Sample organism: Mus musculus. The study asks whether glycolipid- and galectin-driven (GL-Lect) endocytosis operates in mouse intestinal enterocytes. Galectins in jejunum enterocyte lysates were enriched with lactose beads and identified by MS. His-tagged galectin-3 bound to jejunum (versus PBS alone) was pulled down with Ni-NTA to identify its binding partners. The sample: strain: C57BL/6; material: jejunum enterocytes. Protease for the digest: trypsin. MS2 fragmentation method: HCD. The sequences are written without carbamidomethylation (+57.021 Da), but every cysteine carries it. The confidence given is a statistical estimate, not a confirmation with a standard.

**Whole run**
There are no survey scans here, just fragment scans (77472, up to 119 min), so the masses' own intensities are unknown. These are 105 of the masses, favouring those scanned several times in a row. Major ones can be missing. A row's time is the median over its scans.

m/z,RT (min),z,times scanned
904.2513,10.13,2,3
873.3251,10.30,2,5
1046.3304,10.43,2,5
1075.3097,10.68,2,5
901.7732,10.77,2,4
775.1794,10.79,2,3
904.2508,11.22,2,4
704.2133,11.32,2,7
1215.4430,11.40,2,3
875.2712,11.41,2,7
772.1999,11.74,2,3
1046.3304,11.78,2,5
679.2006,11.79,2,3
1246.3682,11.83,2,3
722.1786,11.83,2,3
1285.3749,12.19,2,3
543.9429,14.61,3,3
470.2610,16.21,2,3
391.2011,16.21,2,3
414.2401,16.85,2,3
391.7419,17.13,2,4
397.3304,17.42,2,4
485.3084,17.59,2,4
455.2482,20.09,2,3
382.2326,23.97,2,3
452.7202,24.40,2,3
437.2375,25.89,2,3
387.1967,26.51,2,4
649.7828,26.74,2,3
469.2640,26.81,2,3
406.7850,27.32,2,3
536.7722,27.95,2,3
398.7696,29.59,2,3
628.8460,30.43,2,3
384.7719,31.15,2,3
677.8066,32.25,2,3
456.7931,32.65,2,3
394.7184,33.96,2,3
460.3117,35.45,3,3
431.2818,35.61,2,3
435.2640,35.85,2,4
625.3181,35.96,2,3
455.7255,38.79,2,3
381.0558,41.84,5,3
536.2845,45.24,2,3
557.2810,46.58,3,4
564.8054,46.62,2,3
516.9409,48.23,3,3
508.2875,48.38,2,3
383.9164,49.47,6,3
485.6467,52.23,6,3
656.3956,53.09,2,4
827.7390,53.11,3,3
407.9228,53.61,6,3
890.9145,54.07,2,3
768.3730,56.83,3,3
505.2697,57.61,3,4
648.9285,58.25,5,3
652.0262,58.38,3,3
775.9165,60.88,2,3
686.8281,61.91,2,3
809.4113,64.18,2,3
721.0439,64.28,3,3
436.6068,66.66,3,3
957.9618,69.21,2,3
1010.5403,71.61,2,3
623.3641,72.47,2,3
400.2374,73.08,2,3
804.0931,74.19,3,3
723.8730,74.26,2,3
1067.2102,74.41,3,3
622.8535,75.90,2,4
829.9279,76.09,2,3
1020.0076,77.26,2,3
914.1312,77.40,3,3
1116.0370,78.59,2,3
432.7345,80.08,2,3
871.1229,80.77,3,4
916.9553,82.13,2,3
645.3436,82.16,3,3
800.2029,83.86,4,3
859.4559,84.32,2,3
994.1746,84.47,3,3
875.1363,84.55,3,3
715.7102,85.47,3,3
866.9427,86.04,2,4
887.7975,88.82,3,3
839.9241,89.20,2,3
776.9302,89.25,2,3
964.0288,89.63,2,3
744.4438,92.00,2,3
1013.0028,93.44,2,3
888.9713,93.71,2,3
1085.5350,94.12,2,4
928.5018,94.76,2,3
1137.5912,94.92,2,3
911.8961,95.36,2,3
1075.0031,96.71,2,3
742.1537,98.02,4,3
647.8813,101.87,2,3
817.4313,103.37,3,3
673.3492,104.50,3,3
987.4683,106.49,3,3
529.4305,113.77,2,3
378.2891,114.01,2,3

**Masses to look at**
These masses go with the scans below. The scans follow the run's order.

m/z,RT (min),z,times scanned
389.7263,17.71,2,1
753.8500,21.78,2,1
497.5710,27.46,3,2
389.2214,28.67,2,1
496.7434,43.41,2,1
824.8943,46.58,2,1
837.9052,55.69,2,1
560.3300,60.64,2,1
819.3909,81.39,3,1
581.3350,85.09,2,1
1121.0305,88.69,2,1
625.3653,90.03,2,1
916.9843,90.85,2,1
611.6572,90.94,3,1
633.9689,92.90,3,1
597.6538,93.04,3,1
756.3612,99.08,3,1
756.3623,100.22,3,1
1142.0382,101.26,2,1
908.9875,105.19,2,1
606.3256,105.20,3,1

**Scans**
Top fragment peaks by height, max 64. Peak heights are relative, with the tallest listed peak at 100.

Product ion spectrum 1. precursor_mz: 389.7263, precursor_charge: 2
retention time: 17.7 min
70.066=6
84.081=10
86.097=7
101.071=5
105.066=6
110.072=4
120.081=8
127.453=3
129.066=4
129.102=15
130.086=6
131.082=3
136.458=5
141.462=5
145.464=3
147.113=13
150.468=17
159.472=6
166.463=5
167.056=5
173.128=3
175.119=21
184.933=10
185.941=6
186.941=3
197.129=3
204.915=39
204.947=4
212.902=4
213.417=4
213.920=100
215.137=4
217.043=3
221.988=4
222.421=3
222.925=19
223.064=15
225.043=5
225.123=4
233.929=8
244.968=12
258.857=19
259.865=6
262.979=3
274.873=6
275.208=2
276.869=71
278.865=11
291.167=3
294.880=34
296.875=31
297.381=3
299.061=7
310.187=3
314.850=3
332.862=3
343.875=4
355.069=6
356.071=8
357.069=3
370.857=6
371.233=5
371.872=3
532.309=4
Candidates:
#1 GAFVEKK, probable
Peak assignments: 129.102 = y1-H2O; 147.113 = y1; 84.081 = Imm-K-NH3; 120.081 = Imm-F; 130.086 = y1-NH3; 101.071 = a2; 129.066 = b2; 275.208 = y2

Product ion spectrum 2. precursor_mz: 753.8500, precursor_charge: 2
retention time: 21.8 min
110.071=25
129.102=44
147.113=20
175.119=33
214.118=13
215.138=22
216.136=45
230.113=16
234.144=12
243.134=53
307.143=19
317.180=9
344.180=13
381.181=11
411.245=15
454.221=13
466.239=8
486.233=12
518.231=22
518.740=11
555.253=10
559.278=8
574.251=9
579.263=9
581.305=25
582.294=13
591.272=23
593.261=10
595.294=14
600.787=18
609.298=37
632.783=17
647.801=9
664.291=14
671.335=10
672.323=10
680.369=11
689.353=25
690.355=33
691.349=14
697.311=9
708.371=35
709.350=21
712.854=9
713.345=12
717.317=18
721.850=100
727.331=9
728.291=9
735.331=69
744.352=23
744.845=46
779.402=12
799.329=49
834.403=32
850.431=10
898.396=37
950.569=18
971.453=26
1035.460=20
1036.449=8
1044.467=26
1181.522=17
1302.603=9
Candidates:
#1 IETQHVAAM[Oxidation]EM[Oxidation]SK, secure
Peak assignments: 721.850 = p-CH4SO²⁺; 735.331 = y7-CH4SO; 243.134 = b2; 799.329 = y7; 744.845 = p-H2O²⁺; 216.136 = y2-H2O; 129.102 = y1-H2O; 898.396 = y8; 609.298 = b5; 708.371 = b6; 690.355 = b6-H2O; 834.403 = y8-CH4SO; 971.453 = y9-CH4SO; 581.305 = a5; 110.071 = Imm-H; 215.138 = a2; 518.231 = y9²⁺; 1035.460 = y9; 147.113 = y1; 600.787 = y11-CH4SO²⁺; 632.783 = y11²⁺; 230.113 = internal-TQ; 664.291 = y6-CH4SO; 691.349 = b6-NH3; 344.180 = b3; 454.221 = b4-H2O; 486.233 = y9-CH4SO²⁺; 779.402 = b7; 234.144 = y2; 381.181 = y3; 680.369 = a6; 555.253 = b10-NH3²⁺; 593.261 = y5-CH4SO; 850.431 = b8; 697.311 = y12²⁺; 317.180 = y3-CH4SO; 728.291 = y6; 466.239 = internal-TQHV

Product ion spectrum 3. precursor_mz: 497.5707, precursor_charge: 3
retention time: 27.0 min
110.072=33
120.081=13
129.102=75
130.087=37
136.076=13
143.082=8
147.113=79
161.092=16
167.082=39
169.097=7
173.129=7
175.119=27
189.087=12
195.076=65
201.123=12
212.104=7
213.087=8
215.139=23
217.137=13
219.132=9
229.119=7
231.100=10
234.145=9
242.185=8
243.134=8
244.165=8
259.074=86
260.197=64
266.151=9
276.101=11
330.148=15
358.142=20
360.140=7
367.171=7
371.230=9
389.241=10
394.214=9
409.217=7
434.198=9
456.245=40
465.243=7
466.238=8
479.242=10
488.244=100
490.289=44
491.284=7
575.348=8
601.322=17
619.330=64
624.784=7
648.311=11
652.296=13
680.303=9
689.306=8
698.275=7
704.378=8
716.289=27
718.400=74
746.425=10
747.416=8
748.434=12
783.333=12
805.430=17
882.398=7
Relative to scan 2, the neutral mass is about 16.00 Da lighter. Shared peaks include scan 2's b2, y1 and y2. Moved by the same mass, divided by the ion's charge: scan 2's y7 to 783.333, y8 to 882.398, y11²⁺ to 624.784, y12²⁺ to 689.306.
Candidates:
#1 IETQHVAAM[Oxidation]EMSK, favoured
#2 IETQHVAAMEM[Oxidation]SK, outside chance
Peak assignments (first sequence): 147.113 = y1; 129.102 = y1-H2O; 130.087 = y1-NH3; 110.072 = Imm-H; 215.139 = a2; 783.333 = y7; 234.145 = y2; 680.303 = y12-H2O²⁺; 243.134 = b2; 689.306 = y12²⁺; 882.398 = y8; 624.784 = y11²⁺

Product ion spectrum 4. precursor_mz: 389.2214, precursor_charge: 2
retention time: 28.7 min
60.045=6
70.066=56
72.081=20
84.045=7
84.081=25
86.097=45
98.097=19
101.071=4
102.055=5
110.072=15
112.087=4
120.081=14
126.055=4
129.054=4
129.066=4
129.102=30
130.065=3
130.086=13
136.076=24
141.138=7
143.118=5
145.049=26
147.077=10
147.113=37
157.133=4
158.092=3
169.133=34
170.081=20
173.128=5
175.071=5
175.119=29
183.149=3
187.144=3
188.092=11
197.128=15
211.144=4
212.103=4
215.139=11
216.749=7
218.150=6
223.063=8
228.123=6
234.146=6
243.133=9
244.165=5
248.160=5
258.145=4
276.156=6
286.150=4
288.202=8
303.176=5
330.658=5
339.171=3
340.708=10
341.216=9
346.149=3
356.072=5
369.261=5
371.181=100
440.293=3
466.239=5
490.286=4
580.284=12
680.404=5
Candidates:
#1 SSLLTEK, uncertain
Peak assignments: 86.097 = Imm-L/I; 147.113 = y1; 129.102 = y1-H2O; 84.081 = Imm-K-NH3; 130.086 = y1-NH3; 147.077 = a2; 84.045 = Imm-E-H2O; 60.045 = a1; 276.156 = y2; 175.071 = b2; 102.055 = Imm-E; 258.145 = y2-H2O; 490.286 = y4

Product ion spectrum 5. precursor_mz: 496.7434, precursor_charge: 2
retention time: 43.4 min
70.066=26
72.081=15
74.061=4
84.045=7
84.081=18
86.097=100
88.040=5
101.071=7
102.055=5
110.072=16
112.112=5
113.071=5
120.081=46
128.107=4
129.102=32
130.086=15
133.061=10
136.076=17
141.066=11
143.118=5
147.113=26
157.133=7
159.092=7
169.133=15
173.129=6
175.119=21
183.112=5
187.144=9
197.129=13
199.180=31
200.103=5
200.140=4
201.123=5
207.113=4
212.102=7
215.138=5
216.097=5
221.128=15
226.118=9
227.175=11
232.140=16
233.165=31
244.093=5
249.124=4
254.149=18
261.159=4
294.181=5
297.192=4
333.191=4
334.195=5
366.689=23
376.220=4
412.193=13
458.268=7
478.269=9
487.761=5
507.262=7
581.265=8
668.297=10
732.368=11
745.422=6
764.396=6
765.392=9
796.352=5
Candidates:
#1 [Delta:H(2)C(2)]-LGGASSFDGR, favoured
Peak assignments: 86.097 = Imm-L/I; 120.081 = Imm-F; 175.119 = y1; 254.149 = b3; 232.140 = y2; 169.133 = a2; 197.129 = b2; 668.297 = y6; 581.265 = y5; 88.040 = Imm-D; 112.112 = a1; 796.352 = y8; 216.097 = internal-GAS

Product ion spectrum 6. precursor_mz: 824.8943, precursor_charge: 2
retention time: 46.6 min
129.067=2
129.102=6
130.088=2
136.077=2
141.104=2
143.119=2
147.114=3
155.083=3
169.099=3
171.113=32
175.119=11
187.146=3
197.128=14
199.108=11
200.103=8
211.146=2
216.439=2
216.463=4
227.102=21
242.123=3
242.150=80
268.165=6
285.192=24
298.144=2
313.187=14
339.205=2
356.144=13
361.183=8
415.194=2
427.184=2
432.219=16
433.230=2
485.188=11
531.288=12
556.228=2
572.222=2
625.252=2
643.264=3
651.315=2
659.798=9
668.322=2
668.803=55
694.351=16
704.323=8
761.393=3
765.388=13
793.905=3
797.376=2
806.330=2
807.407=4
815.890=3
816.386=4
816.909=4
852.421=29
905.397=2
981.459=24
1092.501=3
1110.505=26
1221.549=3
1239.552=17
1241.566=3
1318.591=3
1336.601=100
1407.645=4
Candidates:
#1 LGAAPEEESAYVAGER, secure
Peak assignments: 1336.601 = y12; 242.150 = b3; 668.803 = y12²⁺; 171.113 = b2; 852.421 = y8; 1110.505 = y10; 285.192 = a4; 981.459 = y9; 227.102 = internal-PE; 1239.552 = y11; 694.351 = y6; 432.219 = y4; 313.187 = b4; 356.144 = internal-PEE; 765.388 = y7; 531.288 = y5; 485.188 = internal-PEEE; 199.108 = internal-PE-CO; 175.119 = y1; 659.798 = y12-H2O²⁺; 361.183 = y3; 200.103 = internal-GAA; 704.323 = y13²⁺; 816.386 = p-NH3²⁺; 1407.645 = y13; 1092.501 = y10-H2O; 815.890 = p-H2O²⁺; 1318.591 = y12-H2O; 143.119 = a2; 572.222 = internal-PEEES; 427.184 = internal-APEE; 136.077 = Imm-Y; 415.194 = y4-NH3; 668.322 = b7; 129.067 = internal-GA

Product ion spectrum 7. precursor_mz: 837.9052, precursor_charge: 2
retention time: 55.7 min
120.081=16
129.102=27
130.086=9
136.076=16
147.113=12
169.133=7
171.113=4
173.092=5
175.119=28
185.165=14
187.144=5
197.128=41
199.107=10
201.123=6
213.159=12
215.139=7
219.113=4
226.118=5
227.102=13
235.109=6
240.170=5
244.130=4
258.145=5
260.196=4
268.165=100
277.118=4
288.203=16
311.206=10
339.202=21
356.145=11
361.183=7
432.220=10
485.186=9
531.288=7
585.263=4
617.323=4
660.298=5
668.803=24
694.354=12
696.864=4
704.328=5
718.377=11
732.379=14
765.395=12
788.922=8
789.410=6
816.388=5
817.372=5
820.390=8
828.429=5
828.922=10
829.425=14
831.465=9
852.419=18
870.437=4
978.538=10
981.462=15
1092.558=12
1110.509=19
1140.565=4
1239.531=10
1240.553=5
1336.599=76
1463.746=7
Compared with scan 6, this peptide measures about 26.02 Da heavier. The peaks in common include that scan's y4, y5, y7, y8, y10, y12, y12²⁺ and y13²⁺. Moved by the same mass: scan 6's b2 to 197.128, b3 to 268.165, b4 to 339.202.
Candidates:
#1 [Delta:H(2)C(2)]-LGAAPEEESAYVAGER, probable
Peak assignments: 268.165 = b3; 1336.599 = y12; 197.128 = b2; 175.119 = y1; 668.803 = y12²⁺; 339.202 = b4; 1110.509 = y10; 852.419 = y8; 136.076 = Imm-Y; 227.102 = internal-PE; 765.395 = y7; 356.145 = internal-PEE; 311.206 = a4; 199.107 = internal-PE-CO; 432.220 = y4; 485.186 = internal-PEEE; 169.133 = a2; 531.288 = y5; 361.183 = y3; 235.109 = internal-AY; 240.170 = a3; 660.298 = y12-NH3²⁺; 704.328 = y13²⁺; 171.113 = internal-VA

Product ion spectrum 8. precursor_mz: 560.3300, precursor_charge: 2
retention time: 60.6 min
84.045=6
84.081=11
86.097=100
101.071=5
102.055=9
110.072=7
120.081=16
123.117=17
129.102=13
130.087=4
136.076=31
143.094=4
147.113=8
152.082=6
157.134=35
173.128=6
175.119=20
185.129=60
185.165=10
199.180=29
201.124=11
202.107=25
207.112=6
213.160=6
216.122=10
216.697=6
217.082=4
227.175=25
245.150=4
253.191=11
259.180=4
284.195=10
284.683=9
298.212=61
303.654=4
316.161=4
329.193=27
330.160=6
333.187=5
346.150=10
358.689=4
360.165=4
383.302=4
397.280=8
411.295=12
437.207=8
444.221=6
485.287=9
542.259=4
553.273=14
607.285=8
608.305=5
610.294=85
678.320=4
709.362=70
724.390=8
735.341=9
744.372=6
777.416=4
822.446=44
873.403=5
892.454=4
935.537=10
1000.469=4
Candidates:
#1 ALILVGGYGTR, secure
Peak assignments: 86.097 = Imm-L/I; 610.294 = y6; 709.362 = y7; 298.212 = b3; 185.129 = b2; 822.446 = y8; 157.134 = a2; 136.076 = Imm-Y; 199.180 = internal-LI-CO; 227.175 = internal-LI; 175.119 = y1; 553.273 = y5; 411.295 = b4; 935.537 = y9; 185.165 = internal-LV-CO; 213.160 = internal-LV; 333.187 = y3; 383.302 = a4; 316.161 = y3-NH3

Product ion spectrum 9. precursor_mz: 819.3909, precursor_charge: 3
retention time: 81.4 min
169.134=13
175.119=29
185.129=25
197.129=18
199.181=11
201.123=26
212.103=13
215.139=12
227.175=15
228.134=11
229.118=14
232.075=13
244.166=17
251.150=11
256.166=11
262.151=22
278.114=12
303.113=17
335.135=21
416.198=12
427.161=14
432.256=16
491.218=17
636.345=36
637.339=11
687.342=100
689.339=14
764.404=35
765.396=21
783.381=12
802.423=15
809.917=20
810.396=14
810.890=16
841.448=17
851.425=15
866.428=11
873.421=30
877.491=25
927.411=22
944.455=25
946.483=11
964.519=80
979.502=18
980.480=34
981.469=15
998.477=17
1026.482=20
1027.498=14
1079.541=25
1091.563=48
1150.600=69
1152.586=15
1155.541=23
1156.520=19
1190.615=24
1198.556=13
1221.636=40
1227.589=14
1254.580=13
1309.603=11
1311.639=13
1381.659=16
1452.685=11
Candidates:
#1 GLEDHEFVVEVQEAWPVGGDSR selected as M+1, probable
Peak assignments: 687.342 = y7; 873.421 = y8; 175.119 = y1; 944.455 = y9; 1155.541 = b10; 262.151 = y2; 927.411 = b8; 1026.482 = b9; 491.218 = y5; 1254.580 = b11

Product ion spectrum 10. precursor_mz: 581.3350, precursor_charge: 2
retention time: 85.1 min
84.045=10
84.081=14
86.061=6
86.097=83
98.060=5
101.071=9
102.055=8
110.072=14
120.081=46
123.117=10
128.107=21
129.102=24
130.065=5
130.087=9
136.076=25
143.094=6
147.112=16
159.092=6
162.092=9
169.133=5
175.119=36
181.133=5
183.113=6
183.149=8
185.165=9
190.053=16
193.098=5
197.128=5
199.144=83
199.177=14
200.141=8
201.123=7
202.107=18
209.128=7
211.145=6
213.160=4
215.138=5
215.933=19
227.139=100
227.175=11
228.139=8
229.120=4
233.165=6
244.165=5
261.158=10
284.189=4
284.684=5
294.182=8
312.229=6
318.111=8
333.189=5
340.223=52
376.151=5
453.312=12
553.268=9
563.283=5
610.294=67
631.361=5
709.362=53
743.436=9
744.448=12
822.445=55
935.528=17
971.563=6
Against scan 8, this peptide measures about 42.01 Da heavier. Shared peaks include scan 8's y1, y3, y5, y6, y7, y8 and y9. Shifted by that mass: scan 8's b2 to 227.139, b3 to 340.223, b4 to 453.312.
Candidates:
#1 [Acetyl]-ALILVGGYGTR, probable
Peak assignments: 227.139 = b2; 86.097 = Imm-L/I; 199.144 = a2; 610.294 = y6; 822.445 = y8; 709.362 = y7; 340.223 = b3; 175.119 = y1; 136.076 = Imm-Y; 935.528 = y9; 453.312 = b4; 227.175 = internal-LI; 185.165 = internal-LV-CO; 553.268 = y5; 209.128 = b2-H2O; 312.229 = a3; 86.061 = a1; 333.189 = y3; 213.160 = internal-LV

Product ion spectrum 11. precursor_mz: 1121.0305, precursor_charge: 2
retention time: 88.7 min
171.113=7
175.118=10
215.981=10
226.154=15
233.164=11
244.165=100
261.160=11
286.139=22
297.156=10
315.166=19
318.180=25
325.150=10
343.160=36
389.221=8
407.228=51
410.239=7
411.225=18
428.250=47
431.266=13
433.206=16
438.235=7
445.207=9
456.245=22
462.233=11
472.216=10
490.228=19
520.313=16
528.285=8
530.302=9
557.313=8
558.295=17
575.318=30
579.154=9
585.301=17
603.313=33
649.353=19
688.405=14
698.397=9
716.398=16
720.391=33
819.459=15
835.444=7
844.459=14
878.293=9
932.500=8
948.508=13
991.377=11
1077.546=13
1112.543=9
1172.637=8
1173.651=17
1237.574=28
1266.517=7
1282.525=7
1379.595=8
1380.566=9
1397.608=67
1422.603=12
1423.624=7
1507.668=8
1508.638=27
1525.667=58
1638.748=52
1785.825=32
Candidates:
#1 LGDGLFLQCCEEVAELYPK, secure
Peak assignments: 244.165 = y2; 1397.608 = y11; 1525.667 = y12; 1638.748 = y13; 407.228 = y3; 428.250 = a5; 343.160 = b4; 720.391 = y6; 603.313 = b6; 1785.825 = y14; 575.318 = a6; 1237.574 = y10; 1508.638 = y12-NH3; 318.180 = internal-GLF; 286.139 = b3; 456.245 = b5; 315.166 = a4; 649.353 = y5; 585.301 = b6-H2O; 520.313 = y4; 716.398 = b7; 433.206 = internal-DGLF; 226.154 = y2-H2O; 819.459 = y7; 844.459 = b8; 688.405 = a7; 1077.546 = y9; 948.508 = y8; 431.266 = internal-GLFL; 1422.603 = b12; 261.160 = internal-LF; 233.164 = internal-LF-CO; 325.150 = b4-H2O; 579.154 = internal-CCEE; 1379.595 = y11-H2O; 171.113 = b2; 438.235 = b5-H2O

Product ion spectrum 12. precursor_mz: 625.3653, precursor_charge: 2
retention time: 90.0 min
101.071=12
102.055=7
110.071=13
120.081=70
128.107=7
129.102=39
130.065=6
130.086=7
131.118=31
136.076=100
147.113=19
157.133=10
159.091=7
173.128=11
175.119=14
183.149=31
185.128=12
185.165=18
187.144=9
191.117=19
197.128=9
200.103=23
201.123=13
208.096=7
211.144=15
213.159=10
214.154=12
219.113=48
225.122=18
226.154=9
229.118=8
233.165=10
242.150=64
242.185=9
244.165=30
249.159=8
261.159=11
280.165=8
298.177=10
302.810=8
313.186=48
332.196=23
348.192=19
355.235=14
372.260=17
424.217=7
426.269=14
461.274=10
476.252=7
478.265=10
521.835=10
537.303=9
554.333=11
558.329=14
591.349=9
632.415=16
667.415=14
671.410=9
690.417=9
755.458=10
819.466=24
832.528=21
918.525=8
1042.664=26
Candidates:
#1 FALVEVIAM[Oxidation]IK, secure
Peak assignments: 120.081 = Imm-F; 219.113 = b2; 129.102 = y1-H2O; 819.466 = y7; 332.196 = b3; 147.113 = y1; 191.117 = a2; 478.265 = y4; 755.458 = y7-CH4SO; 242.185 = y2-H2O; 591.349 = y5; 690.417 = y6; 918.525 = y8; 102.055 = Imm-E; 130.086 = y1-NH3
Probably mixed in: LQIAQLYPISIFIKPK/3 at m/z 624.72, with 242.150 = b2; 244.165 = y2; 355.235 = b3; 372.260 = y3; 426.269 = b4; 667.415 = b6; 832.528 = y7; 1042.664 = y9

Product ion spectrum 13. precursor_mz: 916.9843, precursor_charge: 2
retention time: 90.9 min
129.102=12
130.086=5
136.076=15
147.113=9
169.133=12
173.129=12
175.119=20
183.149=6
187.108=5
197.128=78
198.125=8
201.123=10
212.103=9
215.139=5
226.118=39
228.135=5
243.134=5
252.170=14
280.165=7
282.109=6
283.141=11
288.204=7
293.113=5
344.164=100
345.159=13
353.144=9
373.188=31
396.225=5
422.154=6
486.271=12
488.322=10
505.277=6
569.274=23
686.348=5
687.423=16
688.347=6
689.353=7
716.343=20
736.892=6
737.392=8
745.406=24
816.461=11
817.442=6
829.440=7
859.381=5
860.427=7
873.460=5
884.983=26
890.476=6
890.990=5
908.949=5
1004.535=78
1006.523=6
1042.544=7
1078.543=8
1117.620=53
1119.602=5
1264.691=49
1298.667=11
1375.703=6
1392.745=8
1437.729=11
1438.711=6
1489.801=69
Candidates:
#1 [Delta:H(2)C(2)]-LGM[Oxidation]PQFLSTEAQSLLR, probable
Peak assignments: 344.164 = b3; 1004.535 = y9; 197.128 = b2; 1489.801 = y13; 1117.620 = y10; 1264.691 = y11; 226.118 = internal-PQ; 373.188 = internal-PQF; 884.983 = p-CH4SO²⁺; 745.406 = y13²⁺; 569.274 = b5; 175.119 = y1; 716.343 = b6; 687.423 = y6; 169.133 = a2; 173.129 = internal-LS-CO; 486.271 = internal-PQFL; 816.461 = y7; 201.123 = internal-LS; 488.322 = y4; 1392.745 = y12; 737.392 = y13-NH3²⁺ M+1; 198.125 = internal-PQ-CO; 288.204 = y2; 280.165 = b3-CH4SO; 736.892 = y13-NH3²⁺; 688.347 = a6; 505.277 = b5-CH4SO

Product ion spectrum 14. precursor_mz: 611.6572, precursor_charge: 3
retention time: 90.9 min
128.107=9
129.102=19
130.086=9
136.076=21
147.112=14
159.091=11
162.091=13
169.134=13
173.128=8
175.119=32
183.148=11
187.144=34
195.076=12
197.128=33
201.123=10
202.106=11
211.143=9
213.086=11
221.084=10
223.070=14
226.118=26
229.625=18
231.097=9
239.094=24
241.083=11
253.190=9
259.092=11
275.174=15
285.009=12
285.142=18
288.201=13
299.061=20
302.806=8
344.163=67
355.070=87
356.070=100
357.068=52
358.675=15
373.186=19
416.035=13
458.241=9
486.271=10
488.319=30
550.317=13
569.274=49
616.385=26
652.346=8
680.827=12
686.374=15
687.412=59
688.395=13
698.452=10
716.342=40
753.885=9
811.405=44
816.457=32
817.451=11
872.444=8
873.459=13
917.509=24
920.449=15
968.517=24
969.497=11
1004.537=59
The same neutral mass as scan 13, at another charge and at about the same time. Shared peaks include scan 13's b5, b6, y1, y2, y4, y6, y7 and y9.
Candidates:
#1 [Delta:H(2)C(2)]-LGM[Oxidation]PQFLSTEAQSLLR, probable
Peak assignments: 344.163 = b3; 1004.537 = y9; 687.412 = y6; 569.274 = b5; 716.342 = b6; 197.128 = b2; 175.119 = y1; 816.457 = y7; 488.319 = y4; 616.385 = y5; 917.509 = y8; 373.186 = internal-PQF; 169.134 = a2; 288.201 = y2; 486.271 = internal-PQFL; 652.346 = b6-CH4SO

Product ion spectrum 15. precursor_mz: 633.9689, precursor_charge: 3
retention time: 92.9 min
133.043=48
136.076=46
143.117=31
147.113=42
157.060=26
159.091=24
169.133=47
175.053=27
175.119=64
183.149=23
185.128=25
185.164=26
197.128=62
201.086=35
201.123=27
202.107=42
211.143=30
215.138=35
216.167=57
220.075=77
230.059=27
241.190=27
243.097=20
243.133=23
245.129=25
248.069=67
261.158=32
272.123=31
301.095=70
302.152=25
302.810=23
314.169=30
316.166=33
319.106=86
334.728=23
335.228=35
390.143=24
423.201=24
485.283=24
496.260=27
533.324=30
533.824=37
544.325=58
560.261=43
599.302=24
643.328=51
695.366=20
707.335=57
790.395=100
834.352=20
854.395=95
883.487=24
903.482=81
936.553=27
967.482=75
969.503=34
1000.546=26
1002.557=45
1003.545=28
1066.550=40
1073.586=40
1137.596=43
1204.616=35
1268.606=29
Candidates:
#1 CSAAEIMAVLFFHTM[Oxidation]R, secure
Peak assignments: 790.395 = y6-CH4SO; 854.395 = y6; 319.106 = b3; 903.482 = y7-CH4SO; 220.075 = a2; 967.482 = y7; 301.095 = b3-H2O; 248.069 = b2; 175.119 = y1; 707.335 = y5; 643.328 = y5-CH4SO; 133.043 = a1; 560.261 = y4; 1137.596 = y9; 1073.586 = y9-CH4SO; 1066.550 = y8; 316.166 = internal-IMA; 272.123 = y4-NH3²⁺; 314.169 = internal-AEI; 496.260 = y4-CH4SO; 230.059 = b2-H2O; 302.152 = internal-MAV; 423.201 = y3; 390.143 = b4; 834.352 = b8

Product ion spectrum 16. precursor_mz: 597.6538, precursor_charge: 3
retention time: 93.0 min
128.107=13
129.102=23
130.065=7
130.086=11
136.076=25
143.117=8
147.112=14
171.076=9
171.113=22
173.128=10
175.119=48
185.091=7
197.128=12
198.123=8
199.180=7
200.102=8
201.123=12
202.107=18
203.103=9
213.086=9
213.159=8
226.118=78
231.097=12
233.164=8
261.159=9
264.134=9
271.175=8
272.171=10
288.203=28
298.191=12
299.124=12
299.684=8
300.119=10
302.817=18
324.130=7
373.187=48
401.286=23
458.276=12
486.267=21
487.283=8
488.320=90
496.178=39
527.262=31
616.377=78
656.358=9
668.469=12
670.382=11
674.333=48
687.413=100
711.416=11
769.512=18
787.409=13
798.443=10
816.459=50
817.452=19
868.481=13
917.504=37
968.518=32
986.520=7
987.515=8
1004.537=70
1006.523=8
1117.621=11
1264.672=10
Against scan 14, this peptide measures about 42.01 Da lighter. Shared peaks include scan 14's y1, y2, y4, y5, y6, y7, y8 and y9. Moved by the same mass: that scan's b5 to 527.262, b6 to 674.333.
Candidates:
#1 LGMPQFLSTEAQSLLR, secure
Peak assignments: 687.413 = y6; 488.320 = y4; 226.118 = internal-PQ; 616.377 = y5; 1004.537 = y9; 816.459 = y7; 373.187 = internal-PQF; 175.119 = y1; 674.333 = b6; 917.504 = y8; 527.262 = b5; 288.203 = y2; 401.286 = y3; 171.113 = b2; 486.267 = internal-PQFL; 787.409 = b7; 201.123 = internal-LS; 231.097 = internal-TE; 670.382 = y6-NH3; 1117.621 = y10; 173.128 = internal-LS-CO; 798.443 = y7-H2O; 261.159 = internal-FL; 213.086 = internal-TE-H2O; 203.103 = internal-TE-CO; 143.117 = a2; 198.123 = internal-PQ-CO; 200.102 = internal-AQ; 233.164 = internal-FL-CO; 299.684 = y5-H2O²⁺; 271.175 = y2-NH3; 987.515 = y9-NH3; 986.520 = y9-H2O

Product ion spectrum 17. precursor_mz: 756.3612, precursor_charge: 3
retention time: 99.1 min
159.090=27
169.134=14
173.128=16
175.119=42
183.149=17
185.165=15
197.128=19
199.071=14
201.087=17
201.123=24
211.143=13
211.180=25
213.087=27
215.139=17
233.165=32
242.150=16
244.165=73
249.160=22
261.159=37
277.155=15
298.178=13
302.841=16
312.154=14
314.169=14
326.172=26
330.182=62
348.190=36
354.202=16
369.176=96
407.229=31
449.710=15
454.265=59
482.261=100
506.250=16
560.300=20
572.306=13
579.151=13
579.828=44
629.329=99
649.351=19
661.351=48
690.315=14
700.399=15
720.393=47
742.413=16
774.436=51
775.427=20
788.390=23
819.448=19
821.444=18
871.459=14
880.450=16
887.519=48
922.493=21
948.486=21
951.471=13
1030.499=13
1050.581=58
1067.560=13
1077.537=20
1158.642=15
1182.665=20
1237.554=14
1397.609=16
Compared with scan 11, this peptide measures about 26.02 Da heavier. Recurring here: that scan's y2, y3, y5, y6, y7, y9 and y11. Shifted by that mass: that scan's b2 to 197.128, b3 to 312.154, b4 to 369.176, b5 to 482.261, b6 to 629.329.
Candidates:
#1 [Delta:H(2)C(2)]-LGDGLFLQCCEEVAELYPK, probable
Peak assignments: 482.261 = b5; 629.329 = b6; 369.176 = b4; 244.165 = y2; 454.265 = a5; 720.393 = y6; 407.229 = y3; 1077.537 = y9; 197.128 = b2; 649.351 = y5; 819.448 = y7; 742.413 = b7; 1397.609 = y11; 314.169 = internal-AEL; 169.134 = a2; 312.154 = b3; 579.151 = internal-CCEE; 1030.499 = b9

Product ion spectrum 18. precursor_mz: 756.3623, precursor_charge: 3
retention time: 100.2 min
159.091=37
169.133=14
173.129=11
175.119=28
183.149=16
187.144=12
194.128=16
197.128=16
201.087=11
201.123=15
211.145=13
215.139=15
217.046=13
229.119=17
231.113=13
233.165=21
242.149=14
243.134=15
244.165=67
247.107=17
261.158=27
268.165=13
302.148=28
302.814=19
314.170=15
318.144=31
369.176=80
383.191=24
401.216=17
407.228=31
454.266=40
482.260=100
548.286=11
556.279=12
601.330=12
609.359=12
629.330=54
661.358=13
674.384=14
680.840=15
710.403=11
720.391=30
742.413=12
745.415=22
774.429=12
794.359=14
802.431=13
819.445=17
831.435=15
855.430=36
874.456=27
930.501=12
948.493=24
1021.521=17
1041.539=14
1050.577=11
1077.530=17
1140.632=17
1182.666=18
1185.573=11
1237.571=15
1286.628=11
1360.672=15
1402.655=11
Same precursor as scan 17. Shared peaks include that scan's b4, b5, b6, b7, y2, y3, y6 and y9.
Candidates:
#1 [Delta:H(2)C(2)]-LGDGLFLQCCEEVAELYPK, probable
Peak assignments: 482.260 = b5; 369.176 = b4; 244.165 = y2; 629.330 = b6; 454.266 = a5; 407.228 = y3; 720.391 = y6; 948.493 = y8; 1077.530 = y9; 197.128 = b2; 1237.571 = y10; 314.170 = internal-AEL; 169.133 = a2; 802.431 = y7-NH3; 601.330 = a6; 742.413 = b7; 930.501 = y8-H2O

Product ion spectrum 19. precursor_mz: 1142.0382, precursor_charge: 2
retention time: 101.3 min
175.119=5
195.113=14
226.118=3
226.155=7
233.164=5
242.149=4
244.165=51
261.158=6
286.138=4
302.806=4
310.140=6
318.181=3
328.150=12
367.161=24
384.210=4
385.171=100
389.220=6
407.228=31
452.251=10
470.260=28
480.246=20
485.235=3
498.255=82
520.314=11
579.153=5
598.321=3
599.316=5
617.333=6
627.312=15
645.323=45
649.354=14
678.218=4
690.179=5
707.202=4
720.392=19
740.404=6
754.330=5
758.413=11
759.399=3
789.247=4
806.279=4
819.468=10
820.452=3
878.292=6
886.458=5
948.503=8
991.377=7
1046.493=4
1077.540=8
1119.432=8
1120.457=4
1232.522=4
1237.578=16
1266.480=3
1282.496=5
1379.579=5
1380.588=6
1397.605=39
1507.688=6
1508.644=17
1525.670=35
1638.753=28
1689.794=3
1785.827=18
Relative to scan 11, the neutral mass is about 42.02 Da heavier. The peaks in common include that scan's y7, y8, y9, y10, y11, y12, y13 and y14. Shifted by that mass: scan 11's b3 to 328.150, b4 to 385.171, b5 to 498.255, b6 to 645.323, b7 to 758.413.
Candidates:
#1 [Acetyl]-LGDGLFLQCCEEVAELYPK, favoured
Peak assignments: 385.171 = b4; 498.255 = b5; 244.165 = y2; 645.323 = b6; 1397.605 = y11; 1525.670 = y12; 407.228 = y3; 1638.753 = y13; 470.260 = a5; 367.161 = b4-H2O; 480.246 = b5-H2O; 720.392 = y6; 1785.827 = y14; 1508.644 = y12-NH3; 1237.578 = y10; 627.312 = b6-H2O; 195.113 = b2-H2O; 649.354 = y5; 328.150 = b3; 758.413 = b7; 520.314 = y4; 819.468 = y7; 948.503 = y8; 1077.540 = y9; 226.155 = y2-H2O; 261.158 = internal-LF; 617.333 = a6; 740.404 = b7-H2O; 310.140 = b3-H2O; 1380.588 = y11-NH3; 389.220 = y3-H2O; 233.164 = internal-LF-CO; 1379.579 = y11-H2O; 886.458 = b8; 579.153 = internal-CCEE; 754.330 = y12-H2O²⁺; 1046.493 = b9; 242.149 = internal-LQ; 286.138 = internal-DGL; 318.181 = internal-GLF

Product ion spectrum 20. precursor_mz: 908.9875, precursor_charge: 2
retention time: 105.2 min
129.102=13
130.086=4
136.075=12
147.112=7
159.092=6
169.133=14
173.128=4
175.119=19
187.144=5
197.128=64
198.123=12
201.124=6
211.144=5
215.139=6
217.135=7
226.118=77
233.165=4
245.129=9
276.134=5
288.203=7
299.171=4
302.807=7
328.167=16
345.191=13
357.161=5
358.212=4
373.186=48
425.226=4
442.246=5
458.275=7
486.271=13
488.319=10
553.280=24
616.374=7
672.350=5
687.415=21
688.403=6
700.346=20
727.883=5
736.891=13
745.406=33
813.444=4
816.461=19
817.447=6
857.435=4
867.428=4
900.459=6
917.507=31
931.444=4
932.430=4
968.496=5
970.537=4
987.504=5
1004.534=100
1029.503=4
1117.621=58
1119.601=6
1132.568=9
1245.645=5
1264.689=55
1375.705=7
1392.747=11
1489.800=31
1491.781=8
Compared with scan 14, the neutral mass is about 15.99 Da lighter. Shared peaks include that scan's y1, y2, y4, y5, y6, y7, y8 and y9. Moved by the same mass: that scan's b3 to 328.167, b5 to 553.280, b6 to 700.346.
Candidates:
#1 [Delta:H(2)C(2)]-LGMPQFLSTEAQSLLR, probable
Peak assignments: 1004.534 = y9; 226.118 = internal-PQ; 197.128 = b2; 1117.621 = y10; 1264.689 = y11; 373.186 = internal-PQF; 745.406 = y13²⁺; 917.507 = y8; 1489.800 = y13; 553.280 = b5; 687.415 = y6; 700.346 = b6; 175.119 = y1; 816.461 = y7; 328.167 = b3; 169.133 = a2; 736.891 = y13-NH3²⁺; 486.271 = internal-PQFL; 198.123 = internal-PQ-CO; 1392.747 = y12; 488.319 = y4; 616.374 = y5; 288.203 = y2; 201.124 = internal-LS; 900.459 = b8; 672.350 = a6; 357.161 = internal-MPQ; 987.504 = y9-NH3; 276.134 = internal-QF; 425.226 = b4; 173.128 = internal-LS-CO

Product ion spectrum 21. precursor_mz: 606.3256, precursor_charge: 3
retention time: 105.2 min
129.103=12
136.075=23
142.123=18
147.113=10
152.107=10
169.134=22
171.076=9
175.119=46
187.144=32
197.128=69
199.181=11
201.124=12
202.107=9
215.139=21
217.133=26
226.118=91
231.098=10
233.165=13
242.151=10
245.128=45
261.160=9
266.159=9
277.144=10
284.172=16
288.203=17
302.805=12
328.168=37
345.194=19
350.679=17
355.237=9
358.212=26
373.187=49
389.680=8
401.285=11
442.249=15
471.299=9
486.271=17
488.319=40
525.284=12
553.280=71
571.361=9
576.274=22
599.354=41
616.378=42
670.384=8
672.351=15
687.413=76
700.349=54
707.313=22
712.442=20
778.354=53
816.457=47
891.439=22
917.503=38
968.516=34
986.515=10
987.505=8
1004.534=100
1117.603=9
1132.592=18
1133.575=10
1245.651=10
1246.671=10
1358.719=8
Same neutral mass as scan 20, in a different charge state and at about the same time. Recurring here: scan 20's y1, y2, y4, y5, y6, y7, y8 and y9.
Candidates:
#1 [Delta:H(2)C(2)]-LGMPQFLSTEAQSLLR, probable
Peak assignments: 1004.534 = y9; 226.118 = internal-PQ; 687.413 = y6; 553.280 = b5; 197.128 = b2; 700.349 = b6; 373.187 = internal-PQF; 816.457 = y7; 175.119 = y1; 616.378 = y5; 599.354 = y5-NH3; 488.319 = y4; 917.503 = y8; 328.168 = b3; 169.134 = a2; 486.271 = internal-PQFL; 288.203 = y2; 672.351 = a6; 233.165 = internal-FL-CO; 525.284 = a5; 201.124 = internal-LS; 401.285 = y3; 231.098 = internal-TE; 1246.671 = y11-H2O; 261.160 = internal-FL; 670.384 = y6-NH3; 987.505 = y9-NH3

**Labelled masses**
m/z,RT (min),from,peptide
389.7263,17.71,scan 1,GAFVEKK
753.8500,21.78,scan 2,IETQHVAAM[Oxidation]EM[Oxidation]SK
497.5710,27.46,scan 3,IETQHVAAM[Oxidation]EMSK (site uncertain)
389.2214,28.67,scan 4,SSLLTEK (uncertain)
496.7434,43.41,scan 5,[Delta:H(2)C(2)]-LGGASSFDGR (uncertain)
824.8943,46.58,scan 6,LGAAPEEESAYVAGER
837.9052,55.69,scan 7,[Delta:H(2)C(2)]-LGAAPEEESAYVAGER
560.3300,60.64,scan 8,ALILVGGYGTR
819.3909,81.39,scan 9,GLEDHEFVVEVQEAWPVGGDSR selected as M+1
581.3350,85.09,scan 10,[Acetyl]-ALILVGGYGTR
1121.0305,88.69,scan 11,LGDGLFLQCCEEVAELYPK
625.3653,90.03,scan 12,FALVEVIAM[Oxidation]IK
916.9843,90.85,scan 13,[Delta:H(2)C(2)]-LGM[Oxidation]PQFLSTEAQSLLR
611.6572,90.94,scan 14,[Delta:H(2)C(2)]-LGM[Oxidation]PQFLSTEAQSLLR
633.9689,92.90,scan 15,CSAAEIMAVLFFHTM[Oxidation]R
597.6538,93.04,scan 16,LGMPQFLSTEAQSLLR
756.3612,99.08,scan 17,[Delta:H(2)C(2)]-LGDGLFLQCCEEVAELYPK
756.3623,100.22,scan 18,[Delta:H(2)C(2)]-LGDGLFLQCCEEVAELYPK
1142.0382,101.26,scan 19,[Acetyl]-LGDGLFLQCCEEVAELYPK (uncertain)
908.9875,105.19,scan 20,[Delta:H(2)C(2)]-LGMPQFLSTEAQSLLR
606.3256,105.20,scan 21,[Delta:H(2)C(2)]-LGMPQFLSTEAQSLLR